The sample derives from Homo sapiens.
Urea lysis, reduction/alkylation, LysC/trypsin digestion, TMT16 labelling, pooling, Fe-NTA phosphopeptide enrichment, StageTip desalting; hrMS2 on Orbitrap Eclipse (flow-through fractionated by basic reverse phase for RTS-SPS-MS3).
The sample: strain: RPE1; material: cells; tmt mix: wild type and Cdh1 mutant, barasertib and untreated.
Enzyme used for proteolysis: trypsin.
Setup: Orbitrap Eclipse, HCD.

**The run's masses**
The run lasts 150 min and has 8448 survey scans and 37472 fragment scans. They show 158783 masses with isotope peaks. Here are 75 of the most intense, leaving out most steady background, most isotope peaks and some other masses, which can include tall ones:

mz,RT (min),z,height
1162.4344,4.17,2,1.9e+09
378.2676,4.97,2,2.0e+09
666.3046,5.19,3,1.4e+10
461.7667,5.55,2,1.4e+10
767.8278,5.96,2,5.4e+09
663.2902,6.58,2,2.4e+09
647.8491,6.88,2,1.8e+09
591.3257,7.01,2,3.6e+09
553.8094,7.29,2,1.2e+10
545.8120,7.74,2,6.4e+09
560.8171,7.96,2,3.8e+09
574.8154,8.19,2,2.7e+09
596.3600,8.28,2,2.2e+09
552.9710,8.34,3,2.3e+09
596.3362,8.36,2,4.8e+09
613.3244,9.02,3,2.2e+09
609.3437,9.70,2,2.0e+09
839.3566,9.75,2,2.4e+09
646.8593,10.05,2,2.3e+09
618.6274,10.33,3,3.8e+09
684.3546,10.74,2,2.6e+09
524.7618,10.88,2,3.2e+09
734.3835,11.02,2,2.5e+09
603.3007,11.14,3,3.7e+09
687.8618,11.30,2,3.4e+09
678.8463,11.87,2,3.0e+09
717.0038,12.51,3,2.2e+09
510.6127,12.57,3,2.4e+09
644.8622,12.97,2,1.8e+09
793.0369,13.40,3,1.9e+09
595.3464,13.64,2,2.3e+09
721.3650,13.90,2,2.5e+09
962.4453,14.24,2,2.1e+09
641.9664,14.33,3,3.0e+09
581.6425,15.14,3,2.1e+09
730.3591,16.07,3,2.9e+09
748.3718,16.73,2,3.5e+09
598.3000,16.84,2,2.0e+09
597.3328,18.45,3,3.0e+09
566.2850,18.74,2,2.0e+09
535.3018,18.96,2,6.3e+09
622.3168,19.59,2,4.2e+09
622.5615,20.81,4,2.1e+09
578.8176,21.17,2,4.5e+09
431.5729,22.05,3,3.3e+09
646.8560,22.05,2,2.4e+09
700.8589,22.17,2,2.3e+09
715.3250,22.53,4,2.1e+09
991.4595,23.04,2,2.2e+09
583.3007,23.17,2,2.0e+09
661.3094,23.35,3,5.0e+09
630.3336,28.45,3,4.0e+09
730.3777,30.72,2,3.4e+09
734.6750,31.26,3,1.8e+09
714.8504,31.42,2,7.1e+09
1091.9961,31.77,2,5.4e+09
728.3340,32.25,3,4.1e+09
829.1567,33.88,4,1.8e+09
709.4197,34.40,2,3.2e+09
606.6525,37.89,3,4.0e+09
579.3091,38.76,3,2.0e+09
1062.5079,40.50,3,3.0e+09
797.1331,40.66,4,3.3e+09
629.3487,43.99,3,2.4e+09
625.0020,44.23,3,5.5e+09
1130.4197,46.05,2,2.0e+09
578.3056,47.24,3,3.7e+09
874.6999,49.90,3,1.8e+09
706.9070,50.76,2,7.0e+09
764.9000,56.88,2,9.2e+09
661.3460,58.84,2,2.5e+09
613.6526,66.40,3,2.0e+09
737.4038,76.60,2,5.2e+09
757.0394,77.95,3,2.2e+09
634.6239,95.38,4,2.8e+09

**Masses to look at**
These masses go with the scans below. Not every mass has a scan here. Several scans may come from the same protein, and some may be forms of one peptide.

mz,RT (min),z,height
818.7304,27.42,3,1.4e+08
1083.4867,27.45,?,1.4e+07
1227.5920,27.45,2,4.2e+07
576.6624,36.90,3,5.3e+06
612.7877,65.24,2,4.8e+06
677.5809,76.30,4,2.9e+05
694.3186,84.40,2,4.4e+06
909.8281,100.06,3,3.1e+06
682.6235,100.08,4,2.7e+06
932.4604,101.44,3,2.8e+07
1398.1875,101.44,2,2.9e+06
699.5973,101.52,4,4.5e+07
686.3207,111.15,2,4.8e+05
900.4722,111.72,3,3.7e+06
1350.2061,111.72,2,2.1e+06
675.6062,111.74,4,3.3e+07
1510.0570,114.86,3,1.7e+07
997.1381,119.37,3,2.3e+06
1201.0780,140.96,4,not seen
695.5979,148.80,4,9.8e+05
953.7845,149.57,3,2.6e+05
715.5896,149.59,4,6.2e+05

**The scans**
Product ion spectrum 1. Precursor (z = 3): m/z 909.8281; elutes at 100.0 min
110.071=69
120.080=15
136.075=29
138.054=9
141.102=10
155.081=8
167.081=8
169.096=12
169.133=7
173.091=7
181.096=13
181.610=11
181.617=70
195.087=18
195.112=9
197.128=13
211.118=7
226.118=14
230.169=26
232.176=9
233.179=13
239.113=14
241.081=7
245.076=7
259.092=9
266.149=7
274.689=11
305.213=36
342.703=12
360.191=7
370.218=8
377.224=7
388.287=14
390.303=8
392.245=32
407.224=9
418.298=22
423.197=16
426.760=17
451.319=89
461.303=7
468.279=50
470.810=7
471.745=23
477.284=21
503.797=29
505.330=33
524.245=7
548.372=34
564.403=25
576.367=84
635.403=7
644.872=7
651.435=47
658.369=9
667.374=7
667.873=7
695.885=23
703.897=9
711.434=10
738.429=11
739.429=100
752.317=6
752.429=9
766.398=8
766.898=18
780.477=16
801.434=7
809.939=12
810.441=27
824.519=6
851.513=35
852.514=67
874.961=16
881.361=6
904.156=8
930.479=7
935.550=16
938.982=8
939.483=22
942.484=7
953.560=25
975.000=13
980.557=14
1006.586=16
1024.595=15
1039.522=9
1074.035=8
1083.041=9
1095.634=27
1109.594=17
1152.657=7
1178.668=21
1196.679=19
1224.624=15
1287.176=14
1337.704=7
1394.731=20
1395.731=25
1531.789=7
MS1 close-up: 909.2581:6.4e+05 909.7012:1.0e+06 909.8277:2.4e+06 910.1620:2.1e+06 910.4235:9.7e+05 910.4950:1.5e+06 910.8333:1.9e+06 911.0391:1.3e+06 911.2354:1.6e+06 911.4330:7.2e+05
Peptide: [TMTpro]-SLAYLTAATHGLDEEAESLK[TMTpro] - 99%
Fragment matches:
451.319 y1
564.403 y2
651.435 y3
780.477 y4
851.513 y5
980.557 y6
1109.594 y7
1224.624 y8
1337.704 y9
1394.731 y10
1531.789 y11
766.398 y11^2
392.245 b1
505.330 b2
576.367 b3
739.429 b4
852.514 b5
953.560 b6
1024.595 b7
1095.634 b8
1196.679 b9
667.374 b10^2
695.885 b11^2
752.429 b12^2
809.939 b13^2
938.982 b15^2
935.550 b6-18
1006.586 b7-18
1178.668 b9-18
658.369 b10-18^2
548.372 a3
711.434 a4
824.519 a5
904.156 prec-17^3
155.081 internal-TA-18
173.091 internal-TA
195.087 internal-HG
211.118 internal-TH-28
239.113 internal-TH
241.081 internal-EE-18
245.076 internal-DE
259.092 internal-EE
423.197 internal-HGLD
110.071 H immonium
136.075 Y immonium
305.213 cleaved tag
667.873 b10^2 M+1
1395.731 y10 M+1

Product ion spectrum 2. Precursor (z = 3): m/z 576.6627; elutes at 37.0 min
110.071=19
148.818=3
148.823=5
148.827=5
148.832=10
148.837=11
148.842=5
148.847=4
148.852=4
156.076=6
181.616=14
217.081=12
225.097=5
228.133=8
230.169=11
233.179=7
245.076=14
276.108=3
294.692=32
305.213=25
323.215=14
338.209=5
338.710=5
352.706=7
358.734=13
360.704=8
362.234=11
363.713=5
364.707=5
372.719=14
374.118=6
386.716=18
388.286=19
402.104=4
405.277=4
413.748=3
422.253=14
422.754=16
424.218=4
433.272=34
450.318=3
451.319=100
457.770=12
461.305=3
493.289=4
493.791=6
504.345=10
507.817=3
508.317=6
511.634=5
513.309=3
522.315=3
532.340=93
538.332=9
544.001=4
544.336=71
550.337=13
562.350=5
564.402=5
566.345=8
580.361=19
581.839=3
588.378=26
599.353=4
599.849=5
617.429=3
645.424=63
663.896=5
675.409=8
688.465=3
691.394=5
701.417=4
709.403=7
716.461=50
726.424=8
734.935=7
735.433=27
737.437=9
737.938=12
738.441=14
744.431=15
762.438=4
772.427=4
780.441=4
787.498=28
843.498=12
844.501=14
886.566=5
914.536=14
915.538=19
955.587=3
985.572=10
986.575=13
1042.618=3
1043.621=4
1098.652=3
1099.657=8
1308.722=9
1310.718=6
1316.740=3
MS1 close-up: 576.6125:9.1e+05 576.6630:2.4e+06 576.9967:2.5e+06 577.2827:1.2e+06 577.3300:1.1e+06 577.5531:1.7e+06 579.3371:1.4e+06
Peptide: [TMTpro]-GAVLAAVS[Phospho]SHK[TMTpro] - 99%
Fragment matches:
451.319 y1
588.378 y2
294.692 y2^2
675.409 y3
338.209 y3^2
362.234 b1
433.272 b2
532.340 b3
645.424 b4
716.461 b5
787.498 b6
886.566 b7
744.431 y4-98
372.719 y4-98^2
843.498 y5-98
422.253 y5-98^2
914.536 y6-98
457.770 y6-98^2
985.572 y7-98
493.289 y7-98^2
1098.652 y8-98
955.587 b8-98
1042.618 b9-98
405.277 a2
504.345 a3
617.429 a4
688.465 a5
544.001 prec-98^3
225.097 internal-SH
110.071 H immonium
305.213 cleaved tag

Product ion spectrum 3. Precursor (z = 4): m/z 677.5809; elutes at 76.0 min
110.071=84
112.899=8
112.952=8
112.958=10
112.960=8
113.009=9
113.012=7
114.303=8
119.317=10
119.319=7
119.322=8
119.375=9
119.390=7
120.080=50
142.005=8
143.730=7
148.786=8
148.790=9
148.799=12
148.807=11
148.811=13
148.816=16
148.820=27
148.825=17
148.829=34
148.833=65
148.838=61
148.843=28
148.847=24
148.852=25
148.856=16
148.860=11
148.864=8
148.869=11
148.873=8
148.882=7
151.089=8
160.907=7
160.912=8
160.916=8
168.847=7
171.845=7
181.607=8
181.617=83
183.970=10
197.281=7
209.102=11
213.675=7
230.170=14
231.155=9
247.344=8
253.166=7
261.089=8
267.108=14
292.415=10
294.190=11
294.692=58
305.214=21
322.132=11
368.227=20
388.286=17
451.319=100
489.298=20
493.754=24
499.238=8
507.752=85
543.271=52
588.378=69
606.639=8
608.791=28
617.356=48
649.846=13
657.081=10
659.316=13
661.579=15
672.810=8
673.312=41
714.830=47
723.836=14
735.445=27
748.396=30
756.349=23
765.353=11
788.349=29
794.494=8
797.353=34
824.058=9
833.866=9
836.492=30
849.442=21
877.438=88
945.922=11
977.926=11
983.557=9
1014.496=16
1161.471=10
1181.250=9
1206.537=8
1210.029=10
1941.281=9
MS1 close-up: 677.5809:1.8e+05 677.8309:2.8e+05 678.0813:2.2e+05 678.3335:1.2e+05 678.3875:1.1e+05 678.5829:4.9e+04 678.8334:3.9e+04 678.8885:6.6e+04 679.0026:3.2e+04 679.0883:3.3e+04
Peptide: [TMTpro]-PSQMEHAMETM[Oxidation]MFTFHK[TMTpro] - 90%; alternatively [TMTpro]-PSQMEHAMETMM[Oxidation]FTFHK[TMTpro] - 5%
Fragment matches (top candidate):
451.319 y1
588.378 y2
294.692 y2^2
735.445 y3
368.227 y3^2
836.492 y4
983.557 y5
489.298 b2
617.356 b3
748.396 b4
877.438 b5
1014.496 b6
507.752 b6^2
543.271 b7^2
608.791 b8^2
673.312 b9^2
723.836 b10^2
797.353 b11^2
499.238 b6-17^2
714.830 b10-18^2
788.349 b11-18^2
977.926 b14-18^2
849.442 a5
661.579 prec-64^4
209.102 internal-HA
261.089 internal-ME
267.108 internal-EH
110.071 H immonium
120.080 F immonium
305.214 cleaved tag

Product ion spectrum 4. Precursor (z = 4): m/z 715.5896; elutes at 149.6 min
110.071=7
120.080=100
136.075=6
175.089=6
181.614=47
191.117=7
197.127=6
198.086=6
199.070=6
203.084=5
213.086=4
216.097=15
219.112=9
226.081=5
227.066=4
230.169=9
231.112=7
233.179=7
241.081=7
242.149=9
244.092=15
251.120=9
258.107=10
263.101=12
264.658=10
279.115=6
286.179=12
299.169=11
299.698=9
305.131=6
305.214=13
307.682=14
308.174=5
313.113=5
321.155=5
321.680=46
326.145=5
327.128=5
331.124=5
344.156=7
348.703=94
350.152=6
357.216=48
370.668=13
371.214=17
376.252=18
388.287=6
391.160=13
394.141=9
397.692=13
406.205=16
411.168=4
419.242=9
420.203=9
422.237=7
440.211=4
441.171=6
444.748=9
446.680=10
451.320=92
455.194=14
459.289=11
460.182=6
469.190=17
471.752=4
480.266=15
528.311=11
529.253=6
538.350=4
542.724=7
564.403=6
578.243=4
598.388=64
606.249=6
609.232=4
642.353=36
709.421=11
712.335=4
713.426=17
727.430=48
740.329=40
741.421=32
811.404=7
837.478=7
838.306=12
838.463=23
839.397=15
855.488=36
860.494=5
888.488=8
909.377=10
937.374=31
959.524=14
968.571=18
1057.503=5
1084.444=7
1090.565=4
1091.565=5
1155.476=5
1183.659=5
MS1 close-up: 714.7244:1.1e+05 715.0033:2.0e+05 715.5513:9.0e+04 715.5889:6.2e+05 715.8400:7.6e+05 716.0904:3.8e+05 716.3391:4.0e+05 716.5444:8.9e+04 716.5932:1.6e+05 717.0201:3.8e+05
Peptide: [TMTpro]-AT[Phospho]S[Phospho]NVFAMFDQSQIQEFK[TMTpro] - 99%
Fragment matches:
451.320 y1
598.388 y2
299.698 y2^2
727.430 y3
855.488 y4
968.571 y5
1183.659 y7
376.252 b1
838.306 b4
937.374 b5
1084.444 b6
1155.476 b7
709.421 y3-18
837.478 y4-18
838.463 y4-17
419.242 y4-18^2
459.289 b2-98
740.329 b4-98
839.397 b5-98
1057.503 b7-98
909.377 a5
313.113 internal-DQS-18
326.145 internal-QSQ-18
331.124 internal-DQS
344.156 internal-QSQ
350.152 internal-FAM
391.160 internal-FDQ
394.141 internal-MFD
120.080 F immonium
305.214 cleaved tag

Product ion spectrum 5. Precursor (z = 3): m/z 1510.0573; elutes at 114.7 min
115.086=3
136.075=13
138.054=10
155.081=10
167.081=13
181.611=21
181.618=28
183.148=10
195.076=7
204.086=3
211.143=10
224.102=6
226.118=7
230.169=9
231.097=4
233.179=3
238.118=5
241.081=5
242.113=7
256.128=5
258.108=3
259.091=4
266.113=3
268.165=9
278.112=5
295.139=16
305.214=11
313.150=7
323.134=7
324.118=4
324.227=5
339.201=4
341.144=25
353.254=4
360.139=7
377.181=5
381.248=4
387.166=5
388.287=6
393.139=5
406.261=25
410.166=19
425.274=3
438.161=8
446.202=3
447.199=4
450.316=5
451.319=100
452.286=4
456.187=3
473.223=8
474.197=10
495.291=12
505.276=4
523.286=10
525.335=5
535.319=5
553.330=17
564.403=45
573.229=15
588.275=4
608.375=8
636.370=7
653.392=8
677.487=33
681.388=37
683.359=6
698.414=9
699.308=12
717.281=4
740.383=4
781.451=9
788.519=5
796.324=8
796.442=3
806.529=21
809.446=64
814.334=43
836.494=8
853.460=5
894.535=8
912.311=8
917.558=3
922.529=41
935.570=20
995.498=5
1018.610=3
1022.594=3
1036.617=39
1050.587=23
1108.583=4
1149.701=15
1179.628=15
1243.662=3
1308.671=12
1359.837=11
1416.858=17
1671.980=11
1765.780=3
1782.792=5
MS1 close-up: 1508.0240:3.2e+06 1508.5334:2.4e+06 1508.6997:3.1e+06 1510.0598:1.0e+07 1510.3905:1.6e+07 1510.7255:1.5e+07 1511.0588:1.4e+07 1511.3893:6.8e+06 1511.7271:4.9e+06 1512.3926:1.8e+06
Peptide: [TMTpro]-TFQQIQEEEDDDYPGSYS[Phospho]PQDPSAGPLLTEELIK[TMTpro] - 75%; alternatively [TMTpro]-TFQQIQEEEDDDYPGS[Phospho]YSPQDPSAGPLLTEELIK[TMTpro] - 20%
Fragment matches (top candidate):
451.319 y1
564.403 y2
677.487 y3
806.529 y4
935.570 y5
1036.617 y6
1149.701 y7
1359.837 y9
1416.858 y10
1671.980 y13
836.494 y13^2
406.261 b1
553.330 b2
681.388 b3
809.446 b4
922.529 b5
1050.587 b6
1179.628 b7
1308.671 b8
1782.792 b12
788.519 y4-18
917.558 y5-18
1018.610 y6-18
535.319 b2-18
1765.780 b12-17
525.335 a2
653.392 a3
781.451 a4
894.535 a5
1022.594 a6
155.081 internal-PG
183.148 internal-PL-28
211.143 internal-PL
224.102 internal-PGS-18
226.118 internal-PQ
231.097 internal-TE
238.118 internal-PSA-18
241.081 internal-EE-18
242.113 internal-PGS
256.128 internal-PSA
258.108 internal-QE
259.091 internal-EE
268.165 internal-GPL
313.150 internal-PSAG
324.227 internal-PLL
339.201 internal-AGPL
341.144 internal-PQD
360.139 internal-TEE
381.248 internal-GPLL
425.274 internal-PLLT
473.223 internal-LTEE
523.286 internal-PSAGPL
683.359 internal-PLLTEE
136.075 Y immonium
305.214 cleaved tag

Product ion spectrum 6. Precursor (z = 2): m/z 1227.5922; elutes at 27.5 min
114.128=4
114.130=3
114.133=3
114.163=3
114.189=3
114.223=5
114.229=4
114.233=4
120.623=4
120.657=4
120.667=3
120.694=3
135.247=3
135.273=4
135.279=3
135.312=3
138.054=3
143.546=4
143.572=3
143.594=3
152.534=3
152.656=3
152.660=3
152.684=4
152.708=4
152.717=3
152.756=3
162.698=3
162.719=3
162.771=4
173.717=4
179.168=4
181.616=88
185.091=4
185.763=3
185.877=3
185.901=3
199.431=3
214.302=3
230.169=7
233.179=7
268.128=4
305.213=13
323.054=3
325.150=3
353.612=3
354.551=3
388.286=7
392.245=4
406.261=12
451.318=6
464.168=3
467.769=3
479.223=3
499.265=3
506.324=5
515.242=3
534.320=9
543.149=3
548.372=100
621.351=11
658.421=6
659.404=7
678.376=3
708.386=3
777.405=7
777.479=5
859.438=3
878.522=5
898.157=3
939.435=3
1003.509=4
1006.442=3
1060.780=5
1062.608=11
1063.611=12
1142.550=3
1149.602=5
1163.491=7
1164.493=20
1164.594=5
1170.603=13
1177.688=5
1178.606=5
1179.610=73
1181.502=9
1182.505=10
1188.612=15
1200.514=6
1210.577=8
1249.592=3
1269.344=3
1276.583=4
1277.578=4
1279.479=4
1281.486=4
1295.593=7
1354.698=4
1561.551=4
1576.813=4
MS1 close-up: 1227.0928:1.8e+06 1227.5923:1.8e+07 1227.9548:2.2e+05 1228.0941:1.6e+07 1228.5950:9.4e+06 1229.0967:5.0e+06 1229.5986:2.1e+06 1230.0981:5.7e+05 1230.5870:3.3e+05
Peptide: [TMTpro]-TQSSS[Phospho]C[Carbamidomethyl]EDLPSTTQPK[TMTpro] - 90%; alternatively [TMTpro]-TQSS[Phospho]SC[Carbamidomethyl]EDLPSTTQPK[TMTpro] - 5%
Fragment matches (top candidate):
451.318 y1
548.372 y2
777.479 y4
878.522 y5
1062.608 y7
406.261 b1
534.320 b2
621.351 b3
708.386 b4
1279.479 b8
658.421 y3-18
659.404 y3-17
777.405 b5-98
1181.502 b8-98
506.324 a2
1178.606 prec-98^2
515.242 internal-PSTTQ
305.213 cleaved tag
1063.611 y7 M+1
1182.505 b8-98 M+1

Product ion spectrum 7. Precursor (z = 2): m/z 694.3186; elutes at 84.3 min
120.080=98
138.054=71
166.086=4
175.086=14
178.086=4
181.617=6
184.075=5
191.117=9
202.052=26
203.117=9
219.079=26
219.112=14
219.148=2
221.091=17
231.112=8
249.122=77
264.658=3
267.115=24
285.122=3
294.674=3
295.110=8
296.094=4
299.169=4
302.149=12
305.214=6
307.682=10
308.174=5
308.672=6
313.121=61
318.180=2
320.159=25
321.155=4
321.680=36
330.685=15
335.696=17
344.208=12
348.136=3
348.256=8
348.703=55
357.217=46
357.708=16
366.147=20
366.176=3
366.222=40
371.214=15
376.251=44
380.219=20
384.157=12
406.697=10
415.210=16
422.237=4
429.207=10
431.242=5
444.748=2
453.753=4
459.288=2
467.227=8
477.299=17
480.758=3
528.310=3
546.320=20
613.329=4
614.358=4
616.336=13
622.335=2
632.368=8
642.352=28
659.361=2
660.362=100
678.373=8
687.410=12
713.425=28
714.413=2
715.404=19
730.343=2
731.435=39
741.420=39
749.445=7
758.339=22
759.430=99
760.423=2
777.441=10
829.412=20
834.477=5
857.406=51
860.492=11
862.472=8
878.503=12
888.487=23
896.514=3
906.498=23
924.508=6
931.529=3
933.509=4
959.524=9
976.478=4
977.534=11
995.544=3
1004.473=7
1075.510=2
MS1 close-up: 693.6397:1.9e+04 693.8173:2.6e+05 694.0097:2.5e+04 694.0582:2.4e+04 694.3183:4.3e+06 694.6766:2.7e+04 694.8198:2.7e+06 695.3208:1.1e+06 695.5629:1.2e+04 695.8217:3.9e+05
Peptide: [TMTpro]-ATS[Phospho]NVFAM[Oxidation]F - 99%
Fragment matches:
166.086 y1
313.121 y2
384.157 y3
376.251 b1
477.299 b2
758.339 b4
857.406 b5
1004.473 b6
1075.510 b7
249.122 y2-64
295.110 y2-18
320.159 y3-64
366.147 y3-18
467.227 y4-64
459.288 b2-18
546.320 b3-98
660.362 b4-98
759.430 b5-98
906.498 b6-98
977.534 b7-98
348.256 a1
730.343 a4
829.412 a5
976.478 a6
318.180 internal-VFA
120.080 F immonium
305.214 cleaved tag

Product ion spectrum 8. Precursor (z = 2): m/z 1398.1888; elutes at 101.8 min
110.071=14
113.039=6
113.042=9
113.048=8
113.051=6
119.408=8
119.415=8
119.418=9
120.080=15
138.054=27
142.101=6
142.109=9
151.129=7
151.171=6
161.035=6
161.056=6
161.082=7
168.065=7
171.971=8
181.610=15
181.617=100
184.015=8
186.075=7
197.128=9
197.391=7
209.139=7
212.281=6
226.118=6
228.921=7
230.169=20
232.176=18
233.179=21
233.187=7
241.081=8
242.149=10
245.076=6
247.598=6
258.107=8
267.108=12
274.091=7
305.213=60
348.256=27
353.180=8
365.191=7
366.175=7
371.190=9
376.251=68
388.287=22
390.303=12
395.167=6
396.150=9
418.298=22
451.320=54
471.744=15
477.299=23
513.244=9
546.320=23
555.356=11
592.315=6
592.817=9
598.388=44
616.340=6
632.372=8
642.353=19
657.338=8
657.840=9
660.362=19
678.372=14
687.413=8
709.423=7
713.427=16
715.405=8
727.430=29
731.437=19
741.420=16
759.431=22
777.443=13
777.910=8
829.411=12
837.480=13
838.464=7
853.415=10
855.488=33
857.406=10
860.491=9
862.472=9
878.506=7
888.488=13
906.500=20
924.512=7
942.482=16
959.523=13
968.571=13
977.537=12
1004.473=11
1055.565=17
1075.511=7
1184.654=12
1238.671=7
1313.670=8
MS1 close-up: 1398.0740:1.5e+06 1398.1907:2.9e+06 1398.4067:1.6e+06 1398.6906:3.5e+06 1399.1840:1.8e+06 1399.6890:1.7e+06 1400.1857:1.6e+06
Compared with scan 4, the neutral mass is about 63.97 Da lighter. Recurring here: that scan's b1, y1, y2, y3, y4 and y5.
Peptide: [TMTpro]-ATS[Phospho]NVFAM[Oxidation]FDQSQIQEFK[TMTpro] - 98%
Fragment matches:
451.320 y1
598.388 y2
727.430 y3
855.488 y4
968.571 y5
376.251 b1
477.299 b2
857.406 b5
1004.473 b6
1075.511 b7
709.423 y3-18
837.480 y4-18
838.464 y4-17
546.320 b3-98
660.362 b4-98
759.431 b5-98
906.500 b6-98
977.537 b7-98
348.256 a1
829.411 a5
353.180 internal-IQE-18
371.190 internal-IQE
120.080 F immonium
305.213 cleaved tag

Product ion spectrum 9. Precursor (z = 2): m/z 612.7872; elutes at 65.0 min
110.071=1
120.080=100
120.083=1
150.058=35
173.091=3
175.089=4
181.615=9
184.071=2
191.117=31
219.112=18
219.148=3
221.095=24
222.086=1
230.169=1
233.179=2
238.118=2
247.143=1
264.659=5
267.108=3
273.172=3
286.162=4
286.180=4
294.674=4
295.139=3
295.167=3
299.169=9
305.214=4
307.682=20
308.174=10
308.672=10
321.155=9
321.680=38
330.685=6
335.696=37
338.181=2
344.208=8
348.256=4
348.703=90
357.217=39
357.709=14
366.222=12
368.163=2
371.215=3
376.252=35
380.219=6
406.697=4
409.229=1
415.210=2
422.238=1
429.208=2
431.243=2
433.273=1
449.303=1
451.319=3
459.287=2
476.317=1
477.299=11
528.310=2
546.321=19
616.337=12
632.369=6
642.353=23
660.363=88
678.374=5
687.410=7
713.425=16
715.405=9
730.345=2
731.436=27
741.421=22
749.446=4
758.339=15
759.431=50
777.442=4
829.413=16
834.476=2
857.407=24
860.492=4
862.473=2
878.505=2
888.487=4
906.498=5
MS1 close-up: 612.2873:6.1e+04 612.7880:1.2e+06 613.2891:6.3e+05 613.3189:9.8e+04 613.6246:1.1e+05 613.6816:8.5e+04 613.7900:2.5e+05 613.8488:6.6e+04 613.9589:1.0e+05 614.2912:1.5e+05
Against scan 7, this peptide measures about 163.06 Da lighter. The peaks in common include that scan's b1, b2, b4 and b5. Moved by the same mass: scan 7's y2 to 150.058 (y1 here), y3 to 221.095 (y2 here).
Peptide: [TMTpro]-ATS[Phospho]NVFAM - 99%
Fragment matches:
150.058 y1
221.095 y2
368.163 y3
376.252 b1
477.299 b2
758.339 b4
857.407 b5
459.287 b2-18
546.321 b3-98
660.363 b4-98
759.431 b5-98
906.498 b6-98
348.256 a1
449.303 a2
730.345 a4
829.413 a5
191.117 internal-FA-28
219.112 internal-FA
219.148 internal-VF-28
247.143 internal-VF
120.080 F immonium
305.214 cleaved tag

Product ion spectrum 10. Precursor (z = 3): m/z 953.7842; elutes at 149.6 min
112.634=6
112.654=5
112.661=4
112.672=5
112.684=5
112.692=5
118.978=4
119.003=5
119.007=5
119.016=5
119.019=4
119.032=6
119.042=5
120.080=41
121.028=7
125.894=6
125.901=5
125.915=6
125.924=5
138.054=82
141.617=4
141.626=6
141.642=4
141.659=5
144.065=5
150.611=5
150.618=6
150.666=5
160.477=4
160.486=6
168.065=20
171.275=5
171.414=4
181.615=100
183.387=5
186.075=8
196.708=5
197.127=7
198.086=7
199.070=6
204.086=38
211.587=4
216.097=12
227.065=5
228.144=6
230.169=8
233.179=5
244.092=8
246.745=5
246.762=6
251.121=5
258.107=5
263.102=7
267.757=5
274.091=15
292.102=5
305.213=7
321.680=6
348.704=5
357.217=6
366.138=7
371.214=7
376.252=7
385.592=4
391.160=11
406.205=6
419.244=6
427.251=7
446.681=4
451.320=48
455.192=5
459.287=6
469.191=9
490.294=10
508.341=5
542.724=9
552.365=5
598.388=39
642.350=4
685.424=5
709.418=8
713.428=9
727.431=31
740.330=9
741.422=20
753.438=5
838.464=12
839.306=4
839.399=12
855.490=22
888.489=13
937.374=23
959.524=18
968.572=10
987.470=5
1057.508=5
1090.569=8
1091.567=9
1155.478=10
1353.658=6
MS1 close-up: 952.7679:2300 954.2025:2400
The same neutral mass as scan 4, in a different charge state and at about the same time. Recurring here: scan 4's b1, b5, b7, y1, y2, y3, y4 and y5.
Peptide: [TMTpro]-AT[Phospho]S[Phospho]NVFAMFDQSQIQEFK[TMTpro] - 99%
Fragment matches:
451.320 y1
598.388 y2
727.431 y3
855.490 y4
968.572 y5
376.252 b1
937.374 b5
1155.478 b7
709.418 y3-18
838.464 y4-17
419.244 y4-18^2
459.287 b2-98
740.330 b4-98
839.399 b5-98
1057.508 b7-98
391.160 internal-FDQ
120.080 F immonium
305.213 cleaved tag

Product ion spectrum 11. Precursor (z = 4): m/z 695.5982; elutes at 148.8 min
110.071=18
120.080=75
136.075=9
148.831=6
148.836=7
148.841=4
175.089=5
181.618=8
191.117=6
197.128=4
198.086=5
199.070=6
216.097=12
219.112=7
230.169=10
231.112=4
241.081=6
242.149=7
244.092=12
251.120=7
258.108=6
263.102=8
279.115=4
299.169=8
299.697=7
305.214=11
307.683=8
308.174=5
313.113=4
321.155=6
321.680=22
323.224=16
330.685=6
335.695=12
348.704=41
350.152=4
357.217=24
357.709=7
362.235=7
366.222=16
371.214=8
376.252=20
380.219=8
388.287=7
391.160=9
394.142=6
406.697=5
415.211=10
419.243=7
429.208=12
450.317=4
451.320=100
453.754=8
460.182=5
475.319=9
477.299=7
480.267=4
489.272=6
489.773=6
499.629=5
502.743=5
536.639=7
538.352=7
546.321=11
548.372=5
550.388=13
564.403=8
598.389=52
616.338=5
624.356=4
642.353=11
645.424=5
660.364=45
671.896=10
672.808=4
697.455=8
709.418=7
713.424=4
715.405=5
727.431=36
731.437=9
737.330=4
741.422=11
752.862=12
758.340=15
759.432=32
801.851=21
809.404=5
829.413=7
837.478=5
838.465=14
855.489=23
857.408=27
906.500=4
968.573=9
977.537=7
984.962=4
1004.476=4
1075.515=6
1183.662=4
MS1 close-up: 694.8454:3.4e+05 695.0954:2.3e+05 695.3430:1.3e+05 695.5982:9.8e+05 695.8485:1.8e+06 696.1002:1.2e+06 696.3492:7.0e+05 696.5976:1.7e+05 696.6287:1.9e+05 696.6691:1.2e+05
Relative to scan 4, this peptide measures about 79.97 Da lighter. Recurring here: that scan's b1, y1, y2, y2^2, y3, y4, y5 and y7. Shifted by that mass: that scan's b4 to 758.340, b5 to 857.408, b6 to 1004.476, b7 to 1075.515.
Peptide: [TMTpro]-ATS[Phospho]NVFAMFDQSQIQEFK[TMTpro] - 95%
Fragment matches:
451.320 y1
598.389 y2
299.697 y2^2
727.431 y3
855.489 y4
968.573 y5
1183.662 y7
376.252 b1
477.299 b2
758.340 b4
857.408 b5
1004.476 b6
1075.515 b7
709.418 y3-18
837.478 y4-18
838.465 y4-17
419.243 y4-18^2
546.321 b3-98
660.364 b4-98
759.432 b5-98
906.500 b6-98
977.537 b7-98
829.413 a5
191.117 internal-FA-28
198.086 internal-QS-18
216.097 internal-QS
219.112 internal-FA
242.149 internal-QI
244.092 internal-DQ
251.120 internal-MF-28
258.108 internal-QE
263.102 internal-FD
279.115 internal-MF
350.152 internal-FAM
391.160 internal-FDQ
394.142 internal-MFD
120.080 F immonium
305.214 cleaved tag

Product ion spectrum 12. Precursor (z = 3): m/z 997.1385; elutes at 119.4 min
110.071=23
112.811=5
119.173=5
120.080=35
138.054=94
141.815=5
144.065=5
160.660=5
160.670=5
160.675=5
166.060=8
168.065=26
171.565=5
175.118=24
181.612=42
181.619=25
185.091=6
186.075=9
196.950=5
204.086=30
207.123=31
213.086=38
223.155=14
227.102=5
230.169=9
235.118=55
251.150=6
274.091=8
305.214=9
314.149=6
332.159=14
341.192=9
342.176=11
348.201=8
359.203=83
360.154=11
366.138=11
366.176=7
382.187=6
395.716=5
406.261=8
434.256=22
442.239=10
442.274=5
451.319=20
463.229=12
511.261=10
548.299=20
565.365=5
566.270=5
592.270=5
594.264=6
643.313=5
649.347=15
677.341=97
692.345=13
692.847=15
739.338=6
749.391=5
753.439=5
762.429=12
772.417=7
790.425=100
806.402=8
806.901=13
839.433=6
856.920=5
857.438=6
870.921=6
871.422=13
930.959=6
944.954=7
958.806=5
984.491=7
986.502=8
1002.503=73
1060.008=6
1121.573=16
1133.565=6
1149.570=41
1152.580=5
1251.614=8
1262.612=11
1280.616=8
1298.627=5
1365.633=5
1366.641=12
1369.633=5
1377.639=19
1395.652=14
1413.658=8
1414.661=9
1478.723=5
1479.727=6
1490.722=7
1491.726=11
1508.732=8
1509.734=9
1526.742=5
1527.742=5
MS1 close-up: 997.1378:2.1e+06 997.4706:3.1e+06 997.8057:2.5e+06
Peptide: [TMTpro]-ENELPDFPHIDEFFTLNST[Phospho]PSR - 90%; alternatively [TMTpro]-ENELPDFPHIDEFFTLNS[Phospho]TPSR - 5%
Fragment matches (top candidate):
175.118 y1
359.203 y3
434.256 b1
548.299 b2
677.341 b3
790.425 b4
1002.503 b6
1149.570 b7
692.345 b9^2
806.402 b11^2
870.921 b12^2
341.192 y3-18
342.176 y3-17
442.239 y4-98
643.313 y6-98
857.438 y8-98
1280.616 y11-98
1395.652 y12-98
1508.732 y13-98
772.417 b4-18
984.491 b6-18
1479.727 b10-17
1060.008 b15-17^2
406.261 a1
649.347 a3
762.429 a4
1121.573 a7
185.091 internal-PS
207.123 internal-PH-28
213.086 internal-PD
223.155 internal-HI-28
235.118 internal-PH
251.150 internal-HI
348.201 internal-PHI
360.154 internal-PDF
366.176 internal-HID
382.187 internal-FPH
463.229 internal-PHID
592.270 internal-PHIDE
594.264 internal-PDFPH
739.338 internal-PHIDEF
110.071 H immonium
120.080 F immonium
305.214 cleaved tag
692.847 b9^2 M+1
806.901 b11^2 M+1
871.422 b12^2 M+1
1509.734 y13-98 M+1

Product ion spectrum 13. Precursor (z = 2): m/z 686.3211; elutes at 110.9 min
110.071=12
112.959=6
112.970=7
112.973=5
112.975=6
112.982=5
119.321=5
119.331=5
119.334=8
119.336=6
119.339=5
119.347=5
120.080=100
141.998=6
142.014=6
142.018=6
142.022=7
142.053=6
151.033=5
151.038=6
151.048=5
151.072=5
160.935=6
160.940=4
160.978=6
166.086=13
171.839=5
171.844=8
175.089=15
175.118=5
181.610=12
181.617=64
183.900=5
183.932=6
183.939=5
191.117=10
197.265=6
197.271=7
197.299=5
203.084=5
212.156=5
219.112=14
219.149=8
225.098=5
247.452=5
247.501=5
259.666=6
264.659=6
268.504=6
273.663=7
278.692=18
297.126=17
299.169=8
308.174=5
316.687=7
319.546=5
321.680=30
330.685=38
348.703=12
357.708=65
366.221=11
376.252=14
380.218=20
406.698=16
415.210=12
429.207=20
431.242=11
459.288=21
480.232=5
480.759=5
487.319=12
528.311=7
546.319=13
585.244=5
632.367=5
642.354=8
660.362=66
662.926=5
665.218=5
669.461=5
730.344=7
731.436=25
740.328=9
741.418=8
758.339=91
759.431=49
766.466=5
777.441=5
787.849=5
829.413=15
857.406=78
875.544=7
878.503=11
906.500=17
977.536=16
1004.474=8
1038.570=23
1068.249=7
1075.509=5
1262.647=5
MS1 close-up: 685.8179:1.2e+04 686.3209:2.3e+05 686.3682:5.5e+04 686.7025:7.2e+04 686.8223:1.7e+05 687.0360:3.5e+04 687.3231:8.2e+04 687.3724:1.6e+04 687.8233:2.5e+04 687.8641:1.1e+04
Against scan 7, the neutral mass is about 15.99 Da lighter. Recurring here: that scan's b1, b4, b5, b6, b7 and y1. Moved by the same mass: that scan's y2 to 297.126.
Peptide: [TMTpro]-AT[Phospho]SNVFAMF - 95%
Fragment matches:
166.086 y1
297.126 y2
376.252 b1
758.339 b4
857.406 b5
1004.474 b6
1075.509 b7
459.288 b2-98
546.319 b3-98
660.362 b4-98
740.328 b4-18
759.431 b5-98
906.500 b6-98
977.536 b7-98
730.344 a4
829.413 a5
120.080 F immonium

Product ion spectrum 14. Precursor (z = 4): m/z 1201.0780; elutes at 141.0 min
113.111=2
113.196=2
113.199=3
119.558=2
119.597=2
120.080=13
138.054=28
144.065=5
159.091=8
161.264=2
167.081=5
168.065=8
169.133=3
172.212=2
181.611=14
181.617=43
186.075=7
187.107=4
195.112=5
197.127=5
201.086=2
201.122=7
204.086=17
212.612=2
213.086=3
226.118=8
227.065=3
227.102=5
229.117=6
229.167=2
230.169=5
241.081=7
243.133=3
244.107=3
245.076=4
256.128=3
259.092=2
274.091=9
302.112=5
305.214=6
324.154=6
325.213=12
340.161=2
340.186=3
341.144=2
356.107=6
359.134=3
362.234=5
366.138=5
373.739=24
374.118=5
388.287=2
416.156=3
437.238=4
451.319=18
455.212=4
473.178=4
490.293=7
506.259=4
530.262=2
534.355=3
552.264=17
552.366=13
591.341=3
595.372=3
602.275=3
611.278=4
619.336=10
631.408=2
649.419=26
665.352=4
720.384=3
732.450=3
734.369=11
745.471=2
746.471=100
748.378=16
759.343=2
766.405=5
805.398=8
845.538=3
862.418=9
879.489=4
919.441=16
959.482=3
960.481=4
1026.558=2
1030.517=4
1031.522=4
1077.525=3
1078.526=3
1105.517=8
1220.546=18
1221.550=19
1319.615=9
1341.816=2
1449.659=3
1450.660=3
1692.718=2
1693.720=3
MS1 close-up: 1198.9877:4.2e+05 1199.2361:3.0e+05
Peptide: [TMTpro]-GQEEGGGWDVEEDLELPPELDIS[Phospho]PGAAGGAEDGFFVPPTK[TMTpro] via the M+1 peak - 90%
Fragment matches:
451.319 y1
552.366 y2
649.419 y3
325.213 y3^2
746.471 y4
373.739 y4^2
845.538 y5
362.234 b1
490.293 b2
619.336 b3
748.378 b4
805.398 b5
862.418 b6
919.441 b7
1105.517 b8
1220.546 b9
1319.615 b10
1692.718 b13
534.355 y2-18
631.408 y3-18
591.341 a3
720.384 a4
1077.525 a8
169.133 internal-VP-28
195.112 internal-PP
197.127 internal-VP
201.086 internal-AE
201.122 internal-VE-28
226.118 internal-PGA
227.065 internal-ED-18
227.102 internal-PE
229.117 internal-VE
241.081 internal-EE-18
243.133 internal-LE
244.107 internal-GW
245.076 internal-ED
259.092 internal-EE
302.112 internal-WD
324.154 internal-PPE
340.186 internal-ELP
356.107 internal-EED-18
359.134 internal-GWD
374.118 internal-EED
416.156 internal-GGWD
437.238 internal-ELPP
455.212 internal-PELD
552.264 internal-PPELD
665.352 internal-PPELDI
120.080 F immonium
159.091 W immonium
305.214 cleaved tag
1078.526 a8 M+1
1221.550 b9 M+1
1693.720 b13 M+1

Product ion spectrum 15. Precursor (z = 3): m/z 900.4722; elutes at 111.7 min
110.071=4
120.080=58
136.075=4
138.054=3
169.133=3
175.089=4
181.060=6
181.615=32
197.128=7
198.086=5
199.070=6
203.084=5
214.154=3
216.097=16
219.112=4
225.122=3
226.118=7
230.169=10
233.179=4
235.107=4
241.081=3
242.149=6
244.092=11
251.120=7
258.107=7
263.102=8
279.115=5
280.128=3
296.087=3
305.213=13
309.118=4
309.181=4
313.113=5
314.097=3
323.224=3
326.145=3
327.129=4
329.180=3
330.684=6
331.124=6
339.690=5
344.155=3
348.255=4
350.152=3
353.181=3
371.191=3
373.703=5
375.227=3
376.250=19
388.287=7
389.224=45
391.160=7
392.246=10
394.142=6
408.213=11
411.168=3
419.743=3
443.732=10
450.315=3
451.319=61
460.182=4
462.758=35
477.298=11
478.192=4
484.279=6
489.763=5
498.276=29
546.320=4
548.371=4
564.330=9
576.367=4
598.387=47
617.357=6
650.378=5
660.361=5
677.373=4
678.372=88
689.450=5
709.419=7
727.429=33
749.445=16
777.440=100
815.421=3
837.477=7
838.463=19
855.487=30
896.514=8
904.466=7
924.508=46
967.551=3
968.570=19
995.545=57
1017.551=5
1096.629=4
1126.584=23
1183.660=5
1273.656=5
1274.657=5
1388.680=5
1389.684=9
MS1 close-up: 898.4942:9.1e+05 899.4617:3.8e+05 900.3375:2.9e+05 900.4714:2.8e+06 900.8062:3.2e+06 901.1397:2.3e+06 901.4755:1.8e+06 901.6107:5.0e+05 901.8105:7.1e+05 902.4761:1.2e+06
Relative to scan 11, the neutral mass is about 79.97 Da lighter. The peaks in common include scan 11's b1, b2, y1, y2, y3, y4, y5 and y7. Moved by the same mass: that scan's b4 to 678.372, b5 to 777.440, b6 to 924.508, b7 to 995.545.
Peptide: [TMTpro]-ATSNVFAMFDQSQIQEFK[TMTpro] - 99%
Fragment matches:
451.319 y1
598.387 y2
727.429 y3
855.487 y4
968.570 y5
1096.629 y6
1183.660 y7
376.250 b1
477.298 b2
564.330 b3
678.372 b4
777.440 b5
924.508 b6
995.545 b7
1126.584 b8
1273.656 b9
1388.680 b10
709.419 y3-18
837.477 y4-18
838.463 y4-17
546.320 b3-18
660.361 b4-18
348.255 a1
650.378 a4
749.445 a5
896.514 a6
967.551 a7
175.089 internal-AM-28
198.086 internal-QS-18
203.084 internal-AM
214.154 internal-QI-28
216.097 internal-QS
219.112 internal-FA
235.107 internal-FD-28
242.149 internal-QI
244.092 internal-DQ
251.120 internal-MF-28
258.107 internal-QE
263.102 internal-FD
279.115 internal-MF
313.113 internal-DQS-18
326.145 internal-QSQ-18
329.180 internal-SQI
331.124 internal-DQS
344.155 internal-QSQ
350.152 internal-FAM
353.181 internal-IQE-18
371.191 internal-IQE
391.160 internal-FDQ
394.142 internal-MFD
478.192 internal-FDQS
120.080 F immonium
305.213 cleaved tag
1274.657 b9 M+1
1389.684 b10 M+1

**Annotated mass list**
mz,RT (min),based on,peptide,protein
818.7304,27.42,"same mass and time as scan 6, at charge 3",[TMTpro]-TQSSS[Phospho]C[Carbamidomethyl]EDLPSTTQPK[TMTpro] (site uncertain),CASK
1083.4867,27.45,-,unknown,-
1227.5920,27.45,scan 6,[TMTpro]-TQSSS[Phospho]C[Carbamidomethyl]EDLPSTTQPK[TMTpro] (site uncertain),CASK
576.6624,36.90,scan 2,[TMTpro]-GAVLAAVS[Phospho]SHK[TMTpro],CASK (or a close relative)
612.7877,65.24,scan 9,[TMTpro]-ATS[Phospho]NVFAM,MYL12A (or a close relative)
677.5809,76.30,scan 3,[TMTpro]-PSQMEHAMETM[Oxidation]MFTFHK[TMTpro] (site uncertain),S100A10
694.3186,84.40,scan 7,[TMTpro]-ATS[Phospho]NVFAM[Oxidation]F,MYL12A (or a close relative)
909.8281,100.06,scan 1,[TMTpro]-SLAYLTAATHGLDEEAESLK[TMTpro],COPA
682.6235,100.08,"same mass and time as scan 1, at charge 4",[TMTpro]-SLAYLTAATHGLDEEAESLK[TMTpro],COPA
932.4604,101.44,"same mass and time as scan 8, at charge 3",[TMTpro]-ATS[Phospho]NVFAM[Oxidation]FDQSQIQEFK[TMTpro],MYL12A (or a close relative)
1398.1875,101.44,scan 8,[TMTpro]-ATS[Phospho]NVFAM[Oxidation]FDQSQIQEFK[TMTpro],MYL12A (or a close relative)
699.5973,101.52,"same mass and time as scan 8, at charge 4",[TMTpro]-ATS[Phospho]NVFAM[Oxidation]FDQSQIQEFK[TMTpro],MYL12A (or a close relative)
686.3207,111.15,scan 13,[TMTpro]-AT[Phospho]SNVFAMF,MYL12A (or a close relative)
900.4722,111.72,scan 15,[TMTpro]-ATSNVFAMFDQSQIQEFK[TMTpro],MYL12A (or a close relative)
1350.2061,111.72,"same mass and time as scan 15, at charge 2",[TMTpro]-ATSNVFAMFDQSQIQEFK[TMTpro],MYL12A (or a close relative)
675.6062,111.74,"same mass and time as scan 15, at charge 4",[TMTpro]-ATSNVFAMFDQSQIQEFK[TMTpro],MYL12A (or a close relative)
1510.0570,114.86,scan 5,[TMTpro]-TFQQIQEEEDDDYPGSYS[Phospho]PQDPSAGPLLTEELIK[TMTpro] (site uncertain),RPRD1B
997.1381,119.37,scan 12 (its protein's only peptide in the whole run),[TMTpro]-ENELPDFPHIDEFFTLNST[Phospho]PSR (site uncertain),MSANTD4 (rests on one peptide)
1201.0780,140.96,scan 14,[TMTpro]-GQEEGGGWDVEEDLELPPELDIS[Phospho]PGAAGGAEDGFFVPPTK[TMTpro] via the M+1 peak,COPA
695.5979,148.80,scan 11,[TMTpro]-ATS[Phospho]NVFAMFDQSQIQEFK[TMTpro],MYL12A (or a close relative)
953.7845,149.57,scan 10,[TMTpro]-AT[Phospho]S[Phospho]NVFAMFDQSQIQEFK[TMTpro],MYL12A (or a close relative)
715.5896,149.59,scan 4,[TMTpro]-AT[Phospho]S[Phospho]NVFAMFDQSQIQEFK[TMTpro],MYL12A (or a close relative)

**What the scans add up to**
- Scans 1 and 14: 2 peptides of Coatomer subunit alpha (COPA, P53621). These scans cover residues 756-775 and 873-912 of its 1224 residues.
- Scans 2 and 6: 2 peptides of Isoform 3 of Peripheral plasma membrane protein CASK (CASK, O14936-3). These scans cover residues 306-316 and 567-582 of its 897 residues. 1 of the peptides could also come from a close relative.
- Scans 4, 7, 8, 9, 10, 11, 13 and 15: 3 peptides of Myosin regulatory light chain 12A (MYL12A, P19105). These scans cover residues 17-34 of its 171 residues. Each could also come from a close relative.